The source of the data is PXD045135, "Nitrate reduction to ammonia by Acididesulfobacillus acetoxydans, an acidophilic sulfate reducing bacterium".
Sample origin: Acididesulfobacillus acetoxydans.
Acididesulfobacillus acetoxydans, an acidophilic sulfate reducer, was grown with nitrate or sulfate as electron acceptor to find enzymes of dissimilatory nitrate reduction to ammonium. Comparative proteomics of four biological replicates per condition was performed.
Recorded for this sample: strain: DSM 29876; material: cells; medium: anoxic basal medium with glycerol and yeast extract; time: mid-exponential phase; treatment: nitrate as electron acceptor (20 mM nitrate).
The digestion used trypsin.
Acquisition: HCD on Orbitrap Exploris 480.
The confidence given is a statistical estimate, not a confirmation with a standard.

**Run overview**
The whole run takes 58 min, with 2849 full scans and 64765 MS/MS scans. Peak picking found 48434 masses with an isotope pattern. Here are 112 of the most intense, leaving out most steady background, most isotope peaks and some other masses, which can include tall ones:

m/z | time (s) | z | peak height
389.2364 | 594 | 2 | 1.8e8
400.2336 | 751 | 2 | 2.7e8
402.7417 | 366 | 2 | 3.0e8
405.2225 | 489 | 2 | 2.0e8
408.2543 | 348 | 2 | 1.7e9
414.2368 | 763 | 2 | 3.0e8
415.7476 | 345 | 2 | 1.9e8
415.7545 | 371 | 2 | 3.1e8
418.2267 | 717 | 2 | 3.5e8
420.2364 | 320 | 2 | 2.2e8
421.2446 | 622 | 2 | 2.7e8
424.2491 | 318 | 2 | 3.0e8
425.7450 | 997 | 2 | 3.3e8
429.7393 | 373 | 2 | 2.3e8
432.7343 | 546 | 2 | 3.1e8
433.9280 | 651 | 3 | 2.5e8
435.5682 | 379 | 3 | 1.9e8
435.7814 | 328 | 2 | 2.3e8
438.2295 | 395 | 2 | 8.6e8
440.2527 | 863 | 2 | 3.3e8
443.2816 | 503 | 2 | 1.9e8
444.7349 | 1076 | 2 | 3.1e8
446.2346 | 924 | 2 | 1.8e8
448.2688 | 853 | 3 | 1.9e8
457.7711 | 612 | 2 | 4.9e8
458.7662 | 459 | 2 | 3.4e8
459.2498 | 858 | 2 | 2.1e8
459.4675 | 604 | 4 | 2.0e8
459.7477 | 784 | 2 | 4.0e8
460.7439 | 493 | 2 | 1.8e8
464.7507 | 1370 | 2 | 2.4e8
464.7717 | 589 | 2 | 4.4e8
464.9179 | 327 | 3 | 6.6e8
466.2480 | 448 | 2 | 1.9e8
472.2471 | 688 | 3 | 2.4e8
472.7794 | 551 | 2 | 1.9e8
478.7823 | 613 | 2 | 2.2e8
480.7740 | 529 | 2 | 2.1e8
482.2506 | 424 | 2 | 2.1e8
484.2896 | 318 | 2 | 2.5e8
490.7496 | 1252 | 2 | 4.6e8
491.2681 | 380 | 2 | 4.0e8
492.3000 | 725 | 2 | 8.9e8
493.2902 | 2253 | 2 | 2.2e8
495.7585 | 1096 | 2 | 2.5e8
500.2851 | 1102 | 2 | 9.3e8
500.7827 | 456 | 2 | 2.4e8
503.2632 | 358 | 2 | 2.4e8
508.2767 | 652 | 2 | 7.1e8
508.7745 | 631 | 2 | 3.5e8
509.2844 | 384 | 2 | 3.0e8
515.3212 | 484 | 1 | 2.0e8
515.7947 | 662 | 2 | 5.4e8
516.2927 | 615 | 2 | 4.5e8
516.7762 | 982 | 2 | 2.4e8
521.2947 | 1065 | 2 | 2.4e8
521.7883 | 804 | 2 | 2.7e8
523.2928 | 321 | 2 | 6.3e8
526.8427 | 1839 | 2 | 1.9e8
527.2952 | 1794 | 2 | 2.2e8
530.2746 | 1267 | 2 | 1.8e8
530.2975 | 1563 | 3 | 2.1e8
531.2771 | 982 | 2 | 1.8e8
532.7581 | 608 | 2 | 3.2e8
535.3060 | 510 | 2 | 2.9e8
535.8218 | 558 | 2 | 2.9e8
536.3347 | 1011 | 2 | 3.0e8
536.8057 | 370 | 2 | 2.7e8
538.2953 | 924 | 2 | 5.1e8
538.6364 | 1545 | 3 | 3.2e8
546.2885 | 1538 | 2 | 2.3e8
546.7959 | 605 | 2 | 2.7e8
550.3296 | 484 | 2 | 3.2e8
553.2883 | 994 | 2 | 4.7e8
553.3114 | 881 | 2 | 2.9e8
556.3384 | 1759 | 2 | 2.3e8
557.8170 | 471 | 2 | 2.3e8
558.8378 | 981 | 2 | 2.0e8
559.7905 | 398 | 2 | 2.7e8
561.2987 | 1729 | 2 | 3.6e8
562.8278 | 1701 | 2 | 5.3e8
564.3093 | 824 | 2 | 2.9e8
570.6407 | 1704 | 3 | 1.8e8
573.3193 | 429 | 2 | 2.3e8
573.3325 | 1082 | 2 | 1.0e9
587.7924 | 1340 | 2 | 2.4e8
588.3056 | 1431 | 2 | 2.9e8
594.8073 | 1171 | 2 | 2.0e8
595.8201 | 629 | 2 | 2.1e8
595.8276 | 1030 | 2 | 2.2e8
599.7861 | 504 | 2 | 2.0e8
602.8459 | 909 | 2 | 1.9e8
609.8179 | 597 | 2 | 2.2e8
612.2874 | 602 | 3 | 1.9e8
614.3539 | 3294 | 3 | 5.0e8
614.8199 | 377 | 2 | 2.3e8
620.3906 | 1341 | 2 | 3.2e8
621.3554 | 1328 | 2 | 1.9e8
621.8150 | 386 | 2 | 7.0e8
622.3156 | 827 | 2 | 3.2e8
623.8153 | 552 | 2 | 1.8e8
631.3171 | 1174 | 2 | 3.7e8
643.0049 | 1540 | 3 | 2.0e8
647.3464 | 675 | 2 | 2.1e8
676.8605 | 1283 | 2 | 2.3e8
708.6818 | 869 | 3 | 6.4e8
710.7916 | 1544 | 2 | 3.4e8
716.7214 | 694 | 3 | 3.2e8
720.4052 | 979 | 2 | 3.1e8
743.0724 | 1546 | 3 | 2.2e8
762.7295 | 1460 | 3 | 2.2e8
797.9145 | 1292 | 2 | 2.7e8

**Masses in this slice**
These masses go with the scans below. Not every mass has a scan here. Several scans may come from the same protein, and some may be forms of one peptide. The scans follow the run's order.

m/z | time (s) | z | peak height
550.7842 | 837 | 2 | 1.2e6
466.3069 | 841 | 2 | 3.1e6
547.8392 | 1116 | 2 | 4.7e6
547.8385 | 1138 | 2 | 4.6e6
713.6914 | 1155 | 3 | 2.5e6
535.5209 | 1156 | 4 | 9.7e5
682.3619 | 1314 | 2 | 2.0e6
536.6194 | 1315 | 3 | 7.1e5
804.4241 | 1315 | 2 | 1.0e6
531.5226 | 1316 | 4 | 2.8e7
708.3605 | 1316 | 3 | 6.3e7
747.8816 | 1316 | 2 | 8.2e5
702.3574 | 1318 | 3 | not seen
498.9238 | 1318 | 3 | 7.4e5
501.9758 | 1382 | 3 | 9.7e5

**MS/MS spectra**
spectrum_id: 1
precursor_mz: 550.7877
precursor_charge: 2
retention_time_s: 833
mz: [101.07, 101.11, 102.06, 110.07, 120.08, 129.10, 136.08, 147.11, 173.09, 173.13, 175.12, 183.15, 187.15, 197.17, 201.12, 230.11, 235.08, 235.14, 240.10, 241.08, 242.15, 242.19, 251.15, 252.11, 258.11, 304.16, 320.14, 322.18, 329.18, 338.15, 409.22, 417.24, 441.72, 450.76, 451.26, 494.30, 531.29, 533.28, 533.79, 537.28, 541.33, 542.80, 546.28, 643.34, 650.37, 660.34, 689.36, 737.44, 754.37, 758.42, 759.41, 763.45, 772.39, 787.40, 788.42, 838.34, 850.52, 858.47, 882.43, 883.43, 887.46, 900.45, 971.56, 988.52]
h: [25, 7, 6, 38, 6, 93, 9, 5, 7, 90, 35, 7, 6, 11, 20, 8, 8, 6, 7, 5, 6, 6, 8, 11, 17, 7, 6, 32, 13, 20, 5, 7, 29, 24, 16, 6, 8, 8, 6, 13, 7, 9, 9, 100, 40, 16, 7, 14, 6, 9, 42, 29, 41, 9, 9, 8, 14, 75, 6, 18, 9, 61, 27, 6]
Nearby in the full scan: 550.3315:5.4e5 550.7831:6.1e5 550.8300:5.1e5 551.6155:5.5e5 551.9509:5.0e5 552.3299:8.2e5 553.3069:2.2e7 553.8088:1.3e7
Proposed peptide: SIQEPEIER (confidence 99%)
Source protein: Bacillus/Clostridium Ger spore germination protein (DEACI_2400, A0A8S0WGB1)
Assignments:
175.12: y1
304.16: y2
417.24: y3
643.34: y5
322.18: y5 2+
772.39: y6
900.45: y7
201.12: b2
329.18: b3
882.43: y7-H2O
883.43: y7-NH3
441.72: y7-H2O 2+
173.13: a2
101.07: immonium Q
102.06: immonium E
Another precursor seems to contribute: KIVVEENIR, 2+, precursor 550.33. Ions: b2 242.19, y4 531.29, y5 660.34, y6 759.41, y7 858.47, y8 971.56

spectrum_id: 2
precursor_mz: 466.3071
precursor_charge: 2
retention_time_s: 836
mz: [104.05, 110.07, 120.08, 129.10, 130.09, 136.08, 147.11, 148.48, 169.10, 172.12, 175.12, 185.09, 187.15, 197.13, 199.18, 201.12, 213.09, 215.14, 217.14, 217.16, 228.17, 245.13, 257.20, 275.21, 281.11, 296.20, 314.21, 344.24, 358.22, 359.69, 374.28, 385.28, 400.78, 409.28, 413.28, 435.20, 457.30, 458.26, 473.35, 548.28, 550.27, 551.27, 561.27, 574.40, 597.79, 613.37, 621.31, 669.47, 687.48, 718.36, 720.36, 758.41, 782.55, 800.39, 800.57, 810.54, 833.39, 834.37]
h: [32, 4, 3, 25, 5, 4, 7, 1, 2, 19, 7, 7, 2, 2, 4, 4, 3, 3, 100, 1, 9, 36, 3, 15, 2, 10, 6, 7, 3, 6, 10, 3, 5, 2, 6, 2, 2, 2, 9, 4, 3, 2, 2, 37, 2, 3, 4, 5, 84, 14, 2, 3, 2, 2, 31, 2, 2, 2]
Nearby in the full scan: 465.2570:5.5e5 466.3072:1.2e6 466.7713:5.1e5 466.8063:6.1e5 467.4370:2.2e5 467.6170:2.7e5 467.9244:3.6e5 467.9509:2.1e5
Proposed peptide: MLLTVVKK (confidence 99%)
Source protein: Cupin domain protein (DEACI_0772, A0A8S0W3G4)
Assignments:
147.11: y1
275.21: y2
374.28: y3
473.35: y4
574.40: y5
687.48: y6
344.24: y6 2+
800.57: y7
400.78: y7 2+
245.13: b2
358.22: b3
129.10: y1-H2O
130.09: y1-NH3
257.20: y2-H2O
669.47: y6-H2O
782.55: y7-H2O
217.14: a2
457.30: precursor-H2O 2+
187.15: internal LT-CO
197.13: internal LT-H2O
201.12: internal TV
215.14: internal LT
228.17: internal VK
296.20: internal LTV-H2O
314.21: internal LTV
413.28: internal LTVV
104.05: immonium M

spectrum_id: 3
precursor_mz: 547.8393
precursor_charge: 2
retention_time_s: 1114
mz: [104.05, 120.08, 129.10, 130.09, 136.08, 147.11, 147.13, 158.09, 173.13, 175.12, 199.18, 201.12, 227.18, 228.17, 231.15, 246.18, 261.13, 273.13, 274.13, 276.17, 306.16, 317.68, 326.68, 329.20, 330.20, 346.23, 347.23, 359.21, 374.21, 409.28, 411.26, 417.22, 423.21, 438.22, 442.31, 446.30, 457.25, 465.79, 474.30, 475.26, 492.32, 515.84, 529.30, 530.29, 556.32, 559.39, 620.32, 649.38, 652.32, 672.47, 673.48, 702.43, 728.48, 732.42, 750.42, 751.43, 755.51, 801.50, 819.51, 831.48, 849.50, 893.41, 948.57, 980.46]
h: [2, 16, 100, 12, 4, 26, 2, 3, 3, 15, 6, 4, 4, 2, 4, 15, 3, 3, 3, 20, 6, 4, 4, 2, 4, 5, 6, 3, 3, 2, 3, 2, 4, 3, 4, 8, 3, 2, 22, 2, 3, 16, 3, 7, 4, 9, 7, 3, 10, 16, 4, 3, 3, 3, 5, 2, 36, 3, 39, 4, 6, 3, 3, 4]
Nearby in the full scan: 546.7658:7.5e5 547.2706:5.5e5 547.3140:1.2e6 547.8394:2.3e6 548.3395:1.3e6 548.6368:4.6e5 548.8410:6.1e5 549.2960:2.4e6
Proposed peptide: FKM[Oxidation]LLTVVK (confidence 99%)
Source protein: Cupin domain protein (DEACI_0772, A0A8S0W3G4)
Assignments:
147.11: y1
246.18: y2
446.30: y4
559.39: y5
672.47: y6
819.51: y7
474.30: y8 2+
276.17: b2
423.21: b3
649.38: b5
750.42: b6
849.50: b7
948.57: b8
129.10: y1-H2O
130.09: y1-NH3
228.17: y2-H2O
755.51: y7-CH4SO
801.50: y7-H2O
442.31: y8-CH4SO 2+
465.79: y8-NH3 2+
359.21: b3-CH4SO
732.42: b6-H2O
831.48: b7-H2O
515.84: precursor-CH4SO 2+
173.13: internal TV-CO
199.18: internal LL-CO
201.12: internal TV
227.18: internal LL
261.13: internal M[Oxidation]L
374.21: internal M[Oxidation]LL
475.26: internal M[Oxidation]LLT
104.05: immonium M
120.08: immonium F

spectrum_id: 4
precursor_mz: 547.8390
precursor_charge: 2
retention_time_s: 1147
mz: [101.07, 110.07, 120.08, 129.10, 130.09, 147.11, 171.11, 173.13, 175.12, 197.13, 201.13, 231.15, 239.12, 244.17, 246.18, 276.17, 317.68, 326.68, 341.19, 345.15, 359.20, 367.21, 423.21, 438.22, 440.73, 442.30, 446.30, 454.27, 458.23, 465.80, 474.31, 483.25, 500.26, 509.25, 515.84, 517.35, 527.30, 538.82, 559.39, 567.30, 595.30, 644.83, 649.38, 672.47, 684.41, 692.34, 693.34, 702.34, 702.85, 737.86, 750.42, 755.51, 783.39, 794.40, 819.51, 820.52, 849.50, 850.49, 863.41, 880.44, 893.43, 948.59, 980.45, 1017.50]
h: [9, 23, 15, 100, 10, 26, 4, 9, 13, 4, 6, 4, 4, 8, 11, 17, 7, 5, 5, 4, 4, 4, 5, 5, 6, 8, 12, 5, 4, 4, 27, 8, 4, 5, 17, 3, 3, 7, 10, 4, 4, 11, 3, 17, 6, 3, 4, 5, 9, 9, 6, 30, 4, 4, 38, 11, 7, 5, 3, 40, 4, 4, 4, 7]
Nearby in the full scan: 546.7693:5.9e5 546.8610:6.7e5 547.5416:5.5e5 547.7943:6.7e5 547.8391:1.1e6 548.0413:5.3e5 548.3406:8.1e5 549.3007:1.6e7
The same precursor as scan 3. The peaks in common include that scan's b7, y1, y2, y4, y5, y6, y7 and y8 2+.
Proposed peptide: FKM[Oxidation]LLTVVK (confidence 99%)
Source protein: Cupin domain protein (DEACI_0772, A0A8S0W3G4)
Assignments:
147.11: y1
246.18: y2
446.30: y4
559.39: y5
672.47: y6
819.51: y7
474.31: y8 2+
276.17: b2
423.21: b3
649.38: b5
750.42: b6
849.50: b7
129.10: y1-H2O
130.09: y1-NH3
755.51: y7-CH4SO
442.30: y8-CH4SO 2+
465.80: y8-NH3 2+
515.84: precursor-CH4SO 2+
120.08: immonium F
Another precursor seems to contribute: IGTSIQLADTGIHPGSGVGNHR, 4+, precursor 547.54. Ions: b2 171.11, y1 175.12, y4 483.25, y8 783.39, y9 880.44, y10 1017.50

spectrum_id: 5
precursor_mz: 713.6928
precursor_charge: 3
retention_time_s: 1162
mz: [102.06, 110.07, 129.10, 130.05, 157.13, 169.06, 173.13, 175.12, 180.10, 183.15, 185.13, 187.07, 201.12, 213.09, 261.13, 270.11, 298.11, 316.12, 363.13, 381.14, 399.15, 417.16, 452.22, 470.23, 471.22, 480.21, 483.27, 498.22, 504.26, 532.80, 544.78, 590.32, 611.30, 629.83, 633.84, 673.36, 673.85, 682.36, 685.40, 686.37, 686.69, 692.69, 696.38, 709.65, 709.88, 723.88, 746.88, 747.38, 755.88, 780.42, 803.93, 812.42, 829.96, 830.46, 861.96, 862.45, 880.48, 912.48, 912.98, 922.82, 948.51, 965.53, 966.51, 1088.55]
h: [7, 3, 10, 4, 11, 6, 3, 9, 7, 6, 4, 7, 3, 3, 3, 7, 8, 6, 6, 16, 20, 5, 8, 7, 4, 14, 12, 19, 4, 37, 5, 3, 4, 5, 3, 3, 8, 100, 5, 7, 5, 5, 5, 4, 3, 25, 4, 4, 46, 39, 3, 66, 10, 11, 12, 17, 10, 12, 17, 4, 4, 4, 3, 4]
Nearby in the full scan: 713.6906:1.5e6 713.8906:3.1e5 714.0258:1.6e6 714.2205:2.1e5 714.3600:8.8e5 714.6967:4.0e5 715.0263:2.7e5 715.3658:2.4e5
Proposed peptide: EGETVIM[Oxidation]PSDVPHSLEARR (confidence 99%)
Source protein: Cupin domain protein (DEACI_0772, A0A8S0W3G4)
Assignments:
175.12: y1
965.53: y8
483.27: y8 2+
532.80: y9 2+
590.32: y10 2+
633.84: y11 2+
682.36: y12 2+
755.88: y13 2+
812.42: y14 2+
861.96: y15 2+
912.48: y16 2+
187.07: b2
316.12: b3
417.16: b4
948.51: y8-NH3
673.36: y12-H2O 2+
673.85: y12-NH3 2+
723.88: y13-CH4SO 2+
746.88: y13-H2O 2+
780.42: y14-CH4SO 2+
829.96: y15-CH4SO 2+
880.48: y16-CH4SO 2+
169.06: b2-H2O
298.11: b3-H2O
399.15: b4-H2O
498.22: b5-H2O
611.30: b6-H2O
102.06: a1
173.13: internal TV-CO
201.12: internal TV
261.13: internal IM[Oxidation]
110.07: immonium H
747.38: y13-H2O 2+ 13C
830.46: y15-CH4SO 2+ 13C
862.45: y15 2+ 13C
912.98: y16 2+ 13C

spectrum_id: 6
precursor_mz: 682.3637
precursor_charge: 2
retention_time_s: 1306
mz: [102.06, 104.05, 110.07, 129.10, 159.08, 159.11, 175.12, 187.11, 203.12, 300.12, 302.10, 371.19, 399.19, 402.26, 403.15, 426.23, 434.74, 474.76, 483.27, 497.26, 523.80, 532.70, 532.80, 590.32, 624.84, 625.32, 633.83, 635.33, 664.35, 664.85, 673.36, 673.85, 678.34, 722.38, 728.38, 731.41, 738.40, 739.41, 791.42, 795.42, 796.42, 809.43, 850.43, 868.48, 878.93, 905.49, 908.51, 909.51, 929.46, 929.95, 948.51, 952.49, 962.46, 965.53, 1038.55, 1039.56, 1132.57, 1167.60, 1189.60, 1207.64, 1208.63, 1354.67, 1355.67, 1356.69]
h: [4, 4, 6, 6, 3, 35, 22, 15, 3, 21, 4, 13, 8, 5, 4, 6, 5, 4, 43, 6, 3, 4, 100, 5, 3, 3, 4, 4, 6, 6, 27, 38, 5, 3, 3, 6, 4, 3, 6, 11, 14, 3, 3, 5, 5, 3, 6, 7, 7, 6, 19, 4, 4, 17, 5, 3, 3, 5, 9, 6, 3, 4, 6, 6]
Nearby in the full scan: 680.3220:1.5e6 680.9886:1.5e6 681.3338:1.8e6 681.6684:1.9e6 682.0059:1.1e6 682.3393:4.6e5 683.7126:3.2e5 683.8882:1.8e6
Compared with scan 5, this peptide measures about 775.34 Da lighter. The peaks in common include scan 5's y1, y8, y8 2+, y9 2+, y10 2+ and y11 2+.
Proposed peptide: PSDVPHSLEARR (confidence 99%)
Source protein: Cupin domain protein (DEACI_0772, A0A8S0W3G4)
Assignments:
175.12: y1
402.26: y3
731.41: y6
868.48: y7
434.74: y7 2+
965.53: y8
483.27: y8 2+
532.80: y9 2+
590.32: y10 2+
633.83: y11 2+
300.12: b3
399.19: b4
962.46: b9
1189.60: b11
426.23: y7-NH3 2+
948.51: y8-NH3
474.76: y8-NH3 2+
523.80: y9-H2O 2+
624.84: y11-H2O 2+
625.32: y11-NH3 2+
371.19: a4
673.36: precursor-H2O 2+
673.85: precursor-NH3 2+
102.06: immonium E
110.07: immonium H

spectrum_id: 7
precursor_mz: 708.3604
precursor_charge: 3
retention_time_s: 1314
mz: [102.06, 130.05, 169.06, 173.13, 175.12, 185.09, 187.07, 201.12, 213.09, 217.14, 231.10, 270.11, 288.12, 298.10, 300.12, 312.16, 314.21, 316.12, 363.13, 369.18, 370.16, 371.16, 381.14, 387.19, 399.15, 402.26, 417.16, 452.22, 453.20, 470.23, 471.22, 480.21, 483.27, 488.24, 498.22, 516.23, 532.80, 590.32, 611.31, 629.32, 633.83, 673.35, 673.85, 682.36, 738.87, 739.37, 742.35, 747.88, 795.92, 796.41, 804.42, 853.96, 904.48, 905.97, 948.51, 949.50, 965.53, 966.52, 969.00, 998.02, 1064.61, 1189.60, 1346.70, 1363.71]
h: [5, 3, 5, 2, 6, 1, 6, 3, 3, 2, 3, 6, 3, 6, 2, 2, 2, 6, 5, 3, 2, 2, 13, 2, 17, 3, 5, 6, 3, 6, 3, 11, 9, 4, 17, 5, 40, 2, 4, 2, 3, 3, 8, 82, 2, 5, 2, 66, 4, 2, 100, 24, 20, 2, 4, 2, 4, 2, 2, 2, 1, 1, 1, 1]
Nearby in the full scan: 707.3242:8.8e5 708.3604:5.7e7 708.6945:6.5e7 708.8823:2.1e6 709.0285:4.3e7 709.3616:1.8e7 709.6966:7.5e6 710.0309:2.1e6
Compared with scan 5, this peptide measures about 16.00 Da lighter. Recurring here: scan 5's b4, y1, y8, y8 2+, y9 2+, y10 2+, y11 2+ and y12 2+. Shifted by that mass, divided by the ion's charge: scan 5's y13 2+ to 747.88, y14 2+ to 804.42, y15 2+ to 853.96, y16 2+ to 904.48.
Proposed peptide: EGETVIMPSDVPHSLEARR (confidence 99%)
Source protein: Cupin domain protein (DEACI_0772, A0A8S0W3G4)
Assignments:
175.12: y1
402.26: y3
965.53: y8
483.27: y8 2+
1064.61: y9
532.80: y9 2+
590.32: y10 2+
633.83: y11 2+
1363.71: y12
682.36: y12 2+
747.88: y13 2+
804.42: y14 2+
853.96: y15 2+
904.48: y16 2+
969.00: y17 2+
187.07: b2
316.12: b3
417.16: b4
516.23: b5
948.51: y8-NH3
1346.70: y12-NH3
673.35: y12-H2O 2+
673.85: y12-NH3 2+
738.87: y13-H2O 2+
739.37: y13-NH3 2+
795.92: y14-NH3 2+
169.06: b2-H2O
298.10: b3-H2O
399.15: b4-H2O
498.22: b5-H2O
611.31: b6-H2O
742.35: b7-H2O
102.06: a1
288.12: a3
488.24: a5
173.13: internal TV-CO
185.09: internal PS
201.12: internal TV
213.09: internal ET-H2O
231.10: internal ET
300.12: internal PSD
312.16: internal DVP
314.21: internal TVI
387.19: internal GETV

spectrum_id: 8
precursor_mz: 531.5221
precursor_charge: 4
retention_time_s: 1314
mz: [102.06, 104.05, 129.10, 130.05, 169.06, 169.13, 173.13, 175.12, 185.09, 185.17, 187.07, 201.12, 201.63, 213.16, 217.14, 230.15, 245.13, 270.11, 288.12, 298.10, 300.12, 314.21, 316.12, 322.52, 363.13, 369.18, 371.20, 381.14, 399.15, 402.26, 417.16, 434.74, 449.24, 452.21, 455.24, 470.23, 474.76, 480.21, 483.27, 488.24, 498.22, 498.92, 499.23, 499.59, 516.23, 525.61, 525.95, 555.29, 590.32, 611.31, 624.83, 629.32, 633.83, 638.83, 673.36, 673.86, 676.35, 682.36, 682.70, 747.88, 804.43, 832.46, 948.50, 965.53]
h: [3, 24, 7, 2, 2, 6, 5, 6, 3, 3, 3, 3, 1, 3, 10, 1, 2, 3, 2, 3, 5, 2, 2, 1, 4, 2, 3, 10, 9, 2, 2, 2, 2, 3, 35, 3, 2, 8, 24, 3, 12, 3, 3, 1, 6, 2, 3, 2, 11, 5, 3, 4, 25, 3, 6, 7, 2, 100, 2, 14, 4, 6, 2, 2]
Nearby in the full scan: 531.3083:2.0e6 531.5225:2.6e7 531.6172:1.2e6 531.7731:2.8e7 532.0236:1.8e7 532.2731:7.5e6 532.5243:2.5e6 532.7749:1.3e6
Same neutral mass as scan 7, at another charge and at about the same time. Shared peaks include that scan's y3, y8, y8 2+, y10 2+, y11 2+, y12 2+, y13 2+ and y14 2+.
Proposed peptide: EGETVIMPSDVPHSLEARR (confidence 99%)
Source protein: Cupin domain protein (DEACI_0772, A0A8S0W3G4)
Assignments:
175.12: y1
402.26: y3
201.63: y3 2+
434.74: y7 2+
965.53: y8
483.27: y8 2+
322.52: y8 3+
590.32: y10 2+
633.83: y11 2+
682.36: y12 2+
455.24: y12 3+
747.88: y13 2+
498.92: y13 3+
804.43: y14 2+
187.07: b2
316.12: b3
417.16: b4
516.23: b5
629.32: b6
948.50: y8-NH3
474.76: y8-NH3 2+
624.83: y11-H2O 2+
673.36: y12-H2O 2+
169.06: b2-H2O
298.10: b3-H2O
498.22: b5-H2O
611.31: b6-H2O
102.06: a1
288.12: a3
488.24: a5
173.13: internal TV-CO
185.09: internal PS
185.17: internal VI-CO
201.12: internal TV
213.16: internal VI
217.14: internal IM-CO
245.13: internal IM
300.12: internal PSD
314.21: internal TVI
104.05: immonium M
673.86: y12-H2O 2+ 13C

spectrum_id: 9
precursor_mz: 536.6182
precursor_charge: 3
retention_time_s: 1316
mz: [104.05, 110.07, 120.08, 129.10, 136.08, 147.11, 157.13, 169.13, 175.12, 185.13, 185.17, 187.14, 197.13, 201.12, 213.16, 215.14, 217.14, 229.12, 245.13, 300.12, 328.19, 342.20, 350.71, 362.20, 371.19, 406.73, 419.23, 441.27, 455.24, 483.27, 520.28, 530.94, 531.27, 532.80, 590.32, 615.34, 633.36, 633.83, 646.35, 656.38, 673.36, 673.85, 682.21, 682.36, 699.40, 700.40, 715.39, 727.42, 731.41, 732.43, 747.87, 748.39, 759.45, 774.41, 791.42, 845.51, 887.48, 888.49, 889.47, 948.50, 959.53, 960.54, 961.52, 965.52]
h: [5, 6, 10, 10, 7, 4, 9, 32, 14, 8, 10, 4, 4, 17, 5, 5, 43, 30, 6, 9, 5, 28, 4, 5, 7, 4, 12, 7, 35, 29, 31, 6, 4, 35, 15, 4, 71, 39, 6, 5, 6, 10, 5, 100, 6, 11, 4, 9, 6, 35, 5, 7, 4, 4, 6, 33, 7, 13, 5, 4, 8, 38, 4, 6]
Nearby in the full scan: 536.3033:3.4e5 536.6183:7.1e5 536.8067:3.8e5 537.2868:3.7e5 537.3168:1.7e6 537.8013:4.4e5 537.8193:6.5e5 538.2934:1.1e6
Against scan 6, the neutral mass is about 244.12 Da heavier. Shared peaks include that scan's y1, y8, y8 2+, y9 2+, y10 2+ and y11 2+.
Proposed peptide: IMPSDVPHSLEARR (confidence 99%)
Source protein: Cupin domain protein (DEACI_0772, A0A8S0W3G4)
Assignments:
175.12: y1
965.52: y8
483.27: y8 2+
532.80: y9 2+
590.32: y10 2+
633.83: y11 2+
682.36: y12 2+
455.24: y12 3+
747.87: y13 2+
245.13: b2
948.50: y8-NH3
673.36: y12-H2O 2+
673.85: y12-NH3 2+
217.14: a2
530.94: precursor-NH3 3+
300.12: internal PSD
104.05: immonium M
110.07: immonium H

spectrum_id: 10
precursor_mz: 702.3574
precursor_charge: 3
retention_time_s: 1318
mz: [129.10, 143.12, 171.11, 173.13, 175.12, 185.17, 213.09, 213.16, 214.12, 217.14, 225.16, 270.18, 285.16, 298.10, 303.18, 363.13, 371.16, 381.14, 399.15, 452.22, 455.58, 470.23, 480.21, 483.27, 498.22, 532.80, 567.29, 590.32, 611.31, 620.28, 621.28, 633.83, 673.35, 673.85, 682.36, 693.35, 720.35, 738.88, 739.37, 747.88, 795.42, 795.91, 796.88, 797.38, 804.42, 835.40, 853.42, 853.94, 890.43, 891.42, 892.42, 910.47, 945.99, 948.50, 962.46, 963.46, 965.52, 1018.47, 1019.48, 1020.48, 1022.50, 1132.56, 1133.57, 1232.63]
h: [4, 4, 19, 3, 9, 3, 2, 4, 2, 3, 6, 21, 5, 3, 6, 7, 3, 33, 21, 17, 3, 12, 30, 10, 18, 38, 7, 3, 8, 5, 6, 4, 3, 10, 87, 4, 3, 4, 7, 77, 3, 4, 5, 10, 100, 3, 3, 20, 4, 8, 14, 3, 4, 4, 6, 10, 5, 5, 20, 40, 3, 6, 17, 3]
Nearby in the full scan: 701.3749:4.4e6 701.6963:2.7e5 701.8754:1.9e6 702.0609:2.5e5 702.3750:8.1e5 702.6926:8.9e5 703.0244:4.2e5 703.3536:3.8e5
Relative to scan 8, this peptide measures about 18.01 Da lighter. Recurring here: scan 8's y1, y8 2+, y10 2+, y11 2+, y12 2+, y13 2+ and y14 2+. Moved by the same mass: scan 8's b3 to 298.10, b4 to 399.15, b5 to 498.22, b6 to 611.31.
Proposed peptide: [Glu->pyro-Glu]-EGETVIMPSDVPHSLEARR (confidence 70%)
Source protein: Cupin domain protein (DEACI_0772, A0A8S0W3G4), if the peptide is right
Assignments:
175.12: y1
483.27: y8 2+
532.80: y9 2+
590.32: y10 2+
633.83: y11 2+
682.36: y12 2+
747.88: y13 2+
804.42: y14 2+
298.10: b3
399.15: b4
498.22: b5
611.31: b6
673.35: y12-H2O 2+
673.85: y12-NH3 2+
738.88: y13-H2O 2+
739.37: y13-NH3 2+
795.42: y14-H2O 2+
795.91: y14-NH3 2+
381.14: b4-H2O
480.21: b5-H2O
371.16: a4
470.23: a5
185.17: internal VI-CO
213.16: internal VI

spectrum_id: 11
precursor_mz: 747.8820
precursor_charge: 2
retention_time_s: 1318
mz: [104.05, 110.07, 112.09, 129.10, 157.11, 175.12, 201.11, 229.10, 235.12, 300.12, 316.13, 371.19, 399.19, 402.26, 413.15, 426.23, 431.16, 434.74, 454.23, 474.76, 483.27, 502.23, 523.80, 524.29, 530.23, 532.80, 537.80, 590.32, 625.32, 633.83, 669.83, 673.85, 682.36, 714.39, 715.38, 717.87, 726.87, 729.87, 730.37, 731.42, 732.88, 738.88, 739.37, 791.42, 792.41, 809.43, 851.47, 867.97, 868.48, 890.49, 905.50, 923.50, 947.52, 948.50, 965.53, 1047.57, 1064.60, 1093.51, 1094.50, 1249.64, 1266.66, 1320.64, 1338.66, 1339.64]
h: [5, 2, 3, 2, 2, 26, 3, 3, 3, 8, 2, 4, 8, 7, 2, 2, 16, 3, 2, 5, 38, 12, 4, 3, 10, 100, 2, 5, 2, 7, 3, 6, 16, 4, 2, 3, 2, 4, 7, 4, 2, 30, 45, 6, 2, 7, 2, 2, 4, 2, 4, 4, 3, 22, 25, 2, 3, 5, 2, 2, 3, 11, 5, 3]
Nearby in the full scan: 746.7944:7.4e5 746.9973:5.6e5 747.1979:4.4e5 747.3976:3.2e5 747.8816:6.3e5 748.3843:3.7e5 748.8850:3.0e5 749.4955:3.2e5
Relative to scan 9, the neutral mass is about 113.08 Da lighter. The two peak together, so the shorter may have broken off the longer in the ion source. The peaks in common include scan 9's y1, y8, y8 2+, y9 2+, y10 2+, y11 2+ and y12 2+.
Proposed peptide: MPSDVPHSLEARR (confidence 99%)
Source protein: Cupin domain protein (DEACI_0772, A0A8S0W3G4)
Assignments:
175.12: y1
402.26: y3
731.42: y6
868.48: y7
434.74: y7 2+
965.53: y8
483.27: y8 2+
1064.60: y9
532.80: y9 2+
590.32: y10 2+
1266.66: y11
633.83: y11 2+
682.36: y12 2+
229.10: b2
316.13: b3
431.16: b4
530.23: b5
1093.51: b10
1320.64: b12
157.11: y1-H2O
714.39: y6-NH3
426.23: y7-NH3 2+
947.52: y8-H2O
948.50: y8-NH3
474.76: y8-NH3 2+
1047.57: y9-NH3
523.80: y9-H2O 2+
524.29: y9-NH3 2+
1249.64: y11-NH3
625.32: y11-NH3 2+
673.85: y12-NH3 2+
413.15: b4-H2O
201.11: a2
502.23: a5
738.88: precursor-H2O 2+
739.37: precursor-NH3 2+
235.12: internal PH
300.12: internal PSD
399.19: internal PSDV
104.05: immonium M
110.07: immonium H
112.09: immonium R-NH3

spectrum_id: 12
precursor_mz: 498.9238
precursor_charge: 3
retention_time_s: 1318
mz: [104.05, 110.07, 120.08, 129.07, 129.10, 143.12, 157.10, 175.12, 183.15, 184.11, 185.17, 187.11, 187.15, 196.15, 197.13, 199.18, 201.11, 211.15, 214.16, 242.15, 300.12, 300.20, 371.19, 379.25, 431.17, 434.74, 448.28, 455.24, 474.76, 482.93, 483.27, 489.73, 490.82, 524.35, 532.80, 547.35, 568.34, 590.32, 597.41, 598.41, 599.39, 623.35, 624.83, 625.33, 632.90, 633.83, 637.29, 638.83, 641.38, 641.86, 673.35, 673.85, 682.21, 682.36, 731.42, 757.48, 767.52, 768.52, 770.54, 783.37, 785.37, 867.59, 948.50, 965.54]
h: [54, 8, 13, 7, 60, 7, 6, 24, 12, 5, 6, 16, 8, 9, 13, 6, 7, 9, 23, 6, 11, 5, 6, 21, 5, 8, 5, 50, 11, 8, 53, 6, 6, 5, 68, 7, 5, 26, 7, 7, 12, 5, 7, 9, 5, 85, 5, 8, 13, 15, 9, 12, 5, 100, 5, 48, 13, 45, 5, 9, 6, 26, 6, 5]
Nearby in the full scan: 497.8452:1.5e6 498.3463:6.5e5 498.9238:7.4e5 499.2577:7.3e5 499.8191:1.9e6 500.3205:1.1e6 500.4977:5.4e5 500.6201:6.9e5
Same neutral mass as scan 11, at another charge and at about the same time. Shared peaks include scan 11's y6, y7 2+, y8, y8 2+, y9 2+, y10 2+, y11 2+ and y12 2+.
Proposed peptide: MPSDVPHSLEARR (confidence 99%)
Source protein: Cupin domain protein (DEACI_0772, A0A8S0W3G4)
Assignments:
175.12: y1
731.42: y6
434.74: y7 2+
965.54: y8
483.27: y8 2+
532.80: y9 2+
590.32: y10 2+
633.83: y11 2+
682.36: y12 2+
455.24: y12 3+
431.17: b4
948.50: y8-NH3
474.76: y8-NH3 2+
624.83: y11-H2O 2+
625.33: y11-NH3 2+
673.35: y12-H2O 2+
673.85: y12-NH3 2+
201.11: a2
197.13: internal VP
300.12: internal PSD
104.05: immonium M
110.07: immonium H

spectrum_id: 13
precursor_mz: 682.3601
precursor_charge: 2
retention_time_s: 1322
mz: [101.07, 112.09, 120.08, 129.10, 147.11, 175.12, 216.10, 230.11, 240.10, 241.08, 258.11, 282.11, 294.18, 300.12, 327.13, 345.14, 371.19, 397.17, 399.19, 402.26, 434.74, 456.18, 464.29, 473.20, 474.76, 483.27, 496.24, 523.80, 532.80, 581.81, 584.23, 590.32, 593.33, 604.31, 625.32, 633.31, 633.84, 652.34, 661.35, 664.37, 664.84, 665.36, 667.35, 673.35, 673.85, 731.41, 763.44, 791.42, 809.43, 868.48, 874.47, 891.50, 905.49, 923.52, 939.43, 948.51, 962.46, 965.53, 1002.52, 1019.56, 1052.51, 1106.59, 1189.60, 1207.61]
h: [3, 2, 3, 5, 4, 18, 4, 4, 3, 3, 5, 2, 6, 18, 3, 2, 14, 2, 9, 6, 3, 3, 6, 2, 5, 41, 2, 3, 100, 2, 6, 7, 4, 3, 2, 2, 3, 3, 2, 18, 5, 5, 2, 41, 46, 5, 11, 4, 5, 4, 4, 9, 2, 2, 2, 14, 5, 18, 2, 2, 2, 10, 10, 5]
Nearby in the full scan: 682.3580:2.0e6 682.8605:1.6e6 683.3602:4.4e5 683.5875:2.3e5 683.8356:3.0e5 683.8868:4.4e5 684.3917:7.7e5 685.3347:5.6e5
Same precursor as scan 6 and at about the same time. Recurring here: scan 6's y6, y7, y7 2+, y8, y8 2+, y9 2+, y10 2+ and y11 2+.
Proposed peptide: PSDVPHSLEARR (confidence 99%)
Source protein: Cupin domain protein (DEACI_0772, A0A8S0W3G4)
Assignments:
175.12: y1
402.26: y3
731.41: y6
868.48: y7
434.74: y7 2+
965.53: y8
483.27: y8 2+
532.80: y9 2+
590.32: y10 2+
633.84: y11 2+
300.12: b3
399.19: b4
496.24: b5
633.31: b6
962.46: b9
1189.60: b11
948.51: y8-NH3
474.76: y8-NH3 2+
523.80: y9-H2O 2+
581.81: y10-NH3 2+
625.32: y11-NH3 2+
282.11: b3-H2O
371.19: a4
673.35: precursor-H2O 2+
673.85: precursor-NH3 2+
112.09: immonium R-NH3

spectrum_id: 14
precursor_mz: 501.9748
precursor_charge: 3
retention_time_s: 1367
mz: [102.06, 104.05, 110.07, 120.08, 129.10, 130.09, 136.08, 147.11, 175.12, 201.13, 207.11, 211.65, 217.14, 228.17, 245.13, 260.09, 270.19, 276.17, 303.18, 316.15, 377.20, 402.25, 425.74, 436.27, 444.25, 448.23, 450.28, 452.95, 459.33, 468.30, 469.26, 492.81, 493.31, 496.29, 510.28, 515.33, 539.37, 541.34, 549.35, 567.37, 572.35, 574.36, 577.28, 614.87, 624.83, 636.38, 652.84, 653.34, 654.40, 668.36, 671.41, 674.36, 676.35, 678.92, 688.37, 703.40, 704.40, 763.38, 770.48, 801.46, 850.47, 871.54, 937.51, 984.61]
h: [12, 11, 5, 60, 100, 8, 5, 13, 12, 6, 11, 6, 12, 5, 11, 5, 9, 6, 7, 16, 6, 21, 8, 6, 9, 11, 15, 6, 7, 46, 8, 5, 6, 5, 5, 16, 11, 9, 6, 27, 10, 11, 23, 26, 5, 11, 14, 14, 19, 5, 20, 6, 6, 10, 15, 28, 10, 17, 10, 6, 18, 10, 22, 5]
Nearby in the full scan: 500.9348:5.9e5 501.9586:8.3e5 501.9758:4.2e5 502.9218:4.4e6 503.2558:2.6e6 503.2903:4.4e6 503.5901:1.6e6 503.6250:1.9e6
Proposed peptide: FKMLLTVVKKPAE (confidence 99%)
Source protein: Cupin domain protein (DEACI_0772, A0A8S0W3G4)
Assignments:
316.15: y3
444.25: y4
572.35: y5
671.41: y6
770.48: y7
871.54: y8
436.27: y8 2+
984.61: y9
492.81: y9 2+
549.35: y10 2+
614.87: y11 2+
452.95: y12 3+
276.17: b2
678.92: b12 2+
654.40: y6-NH3
496.29: precursor-NH3 3+
102.06: immonium E
104.05: immonium M
120.08: immonium F
493.31: y9 2+ 13C
Another precursor seems to contribute: RLPTVSFEDKLAK, 3+, precursor 501.96. Ions: y1 147.11, b2 270.19, y4 459.33, b4 468.30, b5 567.37, y5 574.36, y6 703.40, y7 850.47, y8 937.51

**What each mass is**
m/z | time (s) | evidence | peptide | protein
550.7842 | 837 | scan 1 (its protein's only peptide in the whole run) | SIQEPEIER | Bacillus/Clostridium Ger spore germination protein (A0A8S0WGB1) (rests on one peptide)
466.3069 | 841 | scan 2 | MLLTVVKK | Cupin domain protein (A0A8S0W3G4)
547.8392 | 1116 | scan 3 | FKM[Oxidation]LLTVVK | Cupin domain protein (A0A8S0W3G4)
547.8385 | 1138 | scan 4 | FKM[Oxidation]LLTVVK | Cupin domain protein (A0A8S0W3G4)
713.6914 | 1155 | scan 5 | EGETVIM[Oxidation]PSDVPHSLEARR | Cupin domain protein (A0A8S0W3G4)
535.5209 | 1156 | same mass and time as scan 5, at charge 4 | EGETVIM[Oxidation]PSDVPHSLEARR | Cupin domain protein (A0A8S0W3G4)
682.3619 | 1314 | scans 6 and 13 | PSDVPHSLEARR | Cupin domain protein (A0A8S0W3G4)
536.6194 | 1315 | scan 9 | IMPSDVPHSLEARR | Cupin domain protein (A0A8S0W3G4)
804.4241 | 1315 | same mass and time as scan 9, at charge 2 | IMPSDVPHSLEARR | Cupin domain protein (A0A8S0W3G4)
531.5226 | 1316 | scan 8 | EGETVIMPSDVPHSLEARR | Cupin domain protein (A0A8S0W3G4)
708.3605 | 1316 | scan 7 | EGETVIMPSDVPHSLEARR | Cupin domain protein (A0A8S0W3G4)
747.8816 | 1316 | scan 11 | MPSDVPHSLEARR | Cupin domain protein (A0A8S0W3G4)
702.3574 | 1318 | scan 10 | [Glu->pyro-Glu]-EGETVIMPSDVPHSLEARR (uncertain) | Cupin domain protein (A0A8S0W3G4), if the peptide is right
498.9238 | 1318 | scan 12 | MPSDVPHSLEARR | Cupin domain protein (A0A8S0W3G4)
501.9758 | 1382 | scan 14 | FKMLLTVVKKPAE | Cupin domain protein (A0A8S0W3G4)

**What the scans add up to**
- Scans 2, 3, 4, 5, 6, 7, 8, 9, 11, 12, 13 and 14: 7 peptides of Cupin domain protein (DEACI_0772, A0A8S0W3G4). These scans cover residues 82-100 and 102-114 of its 114 residues. Scan 10 may belong here too.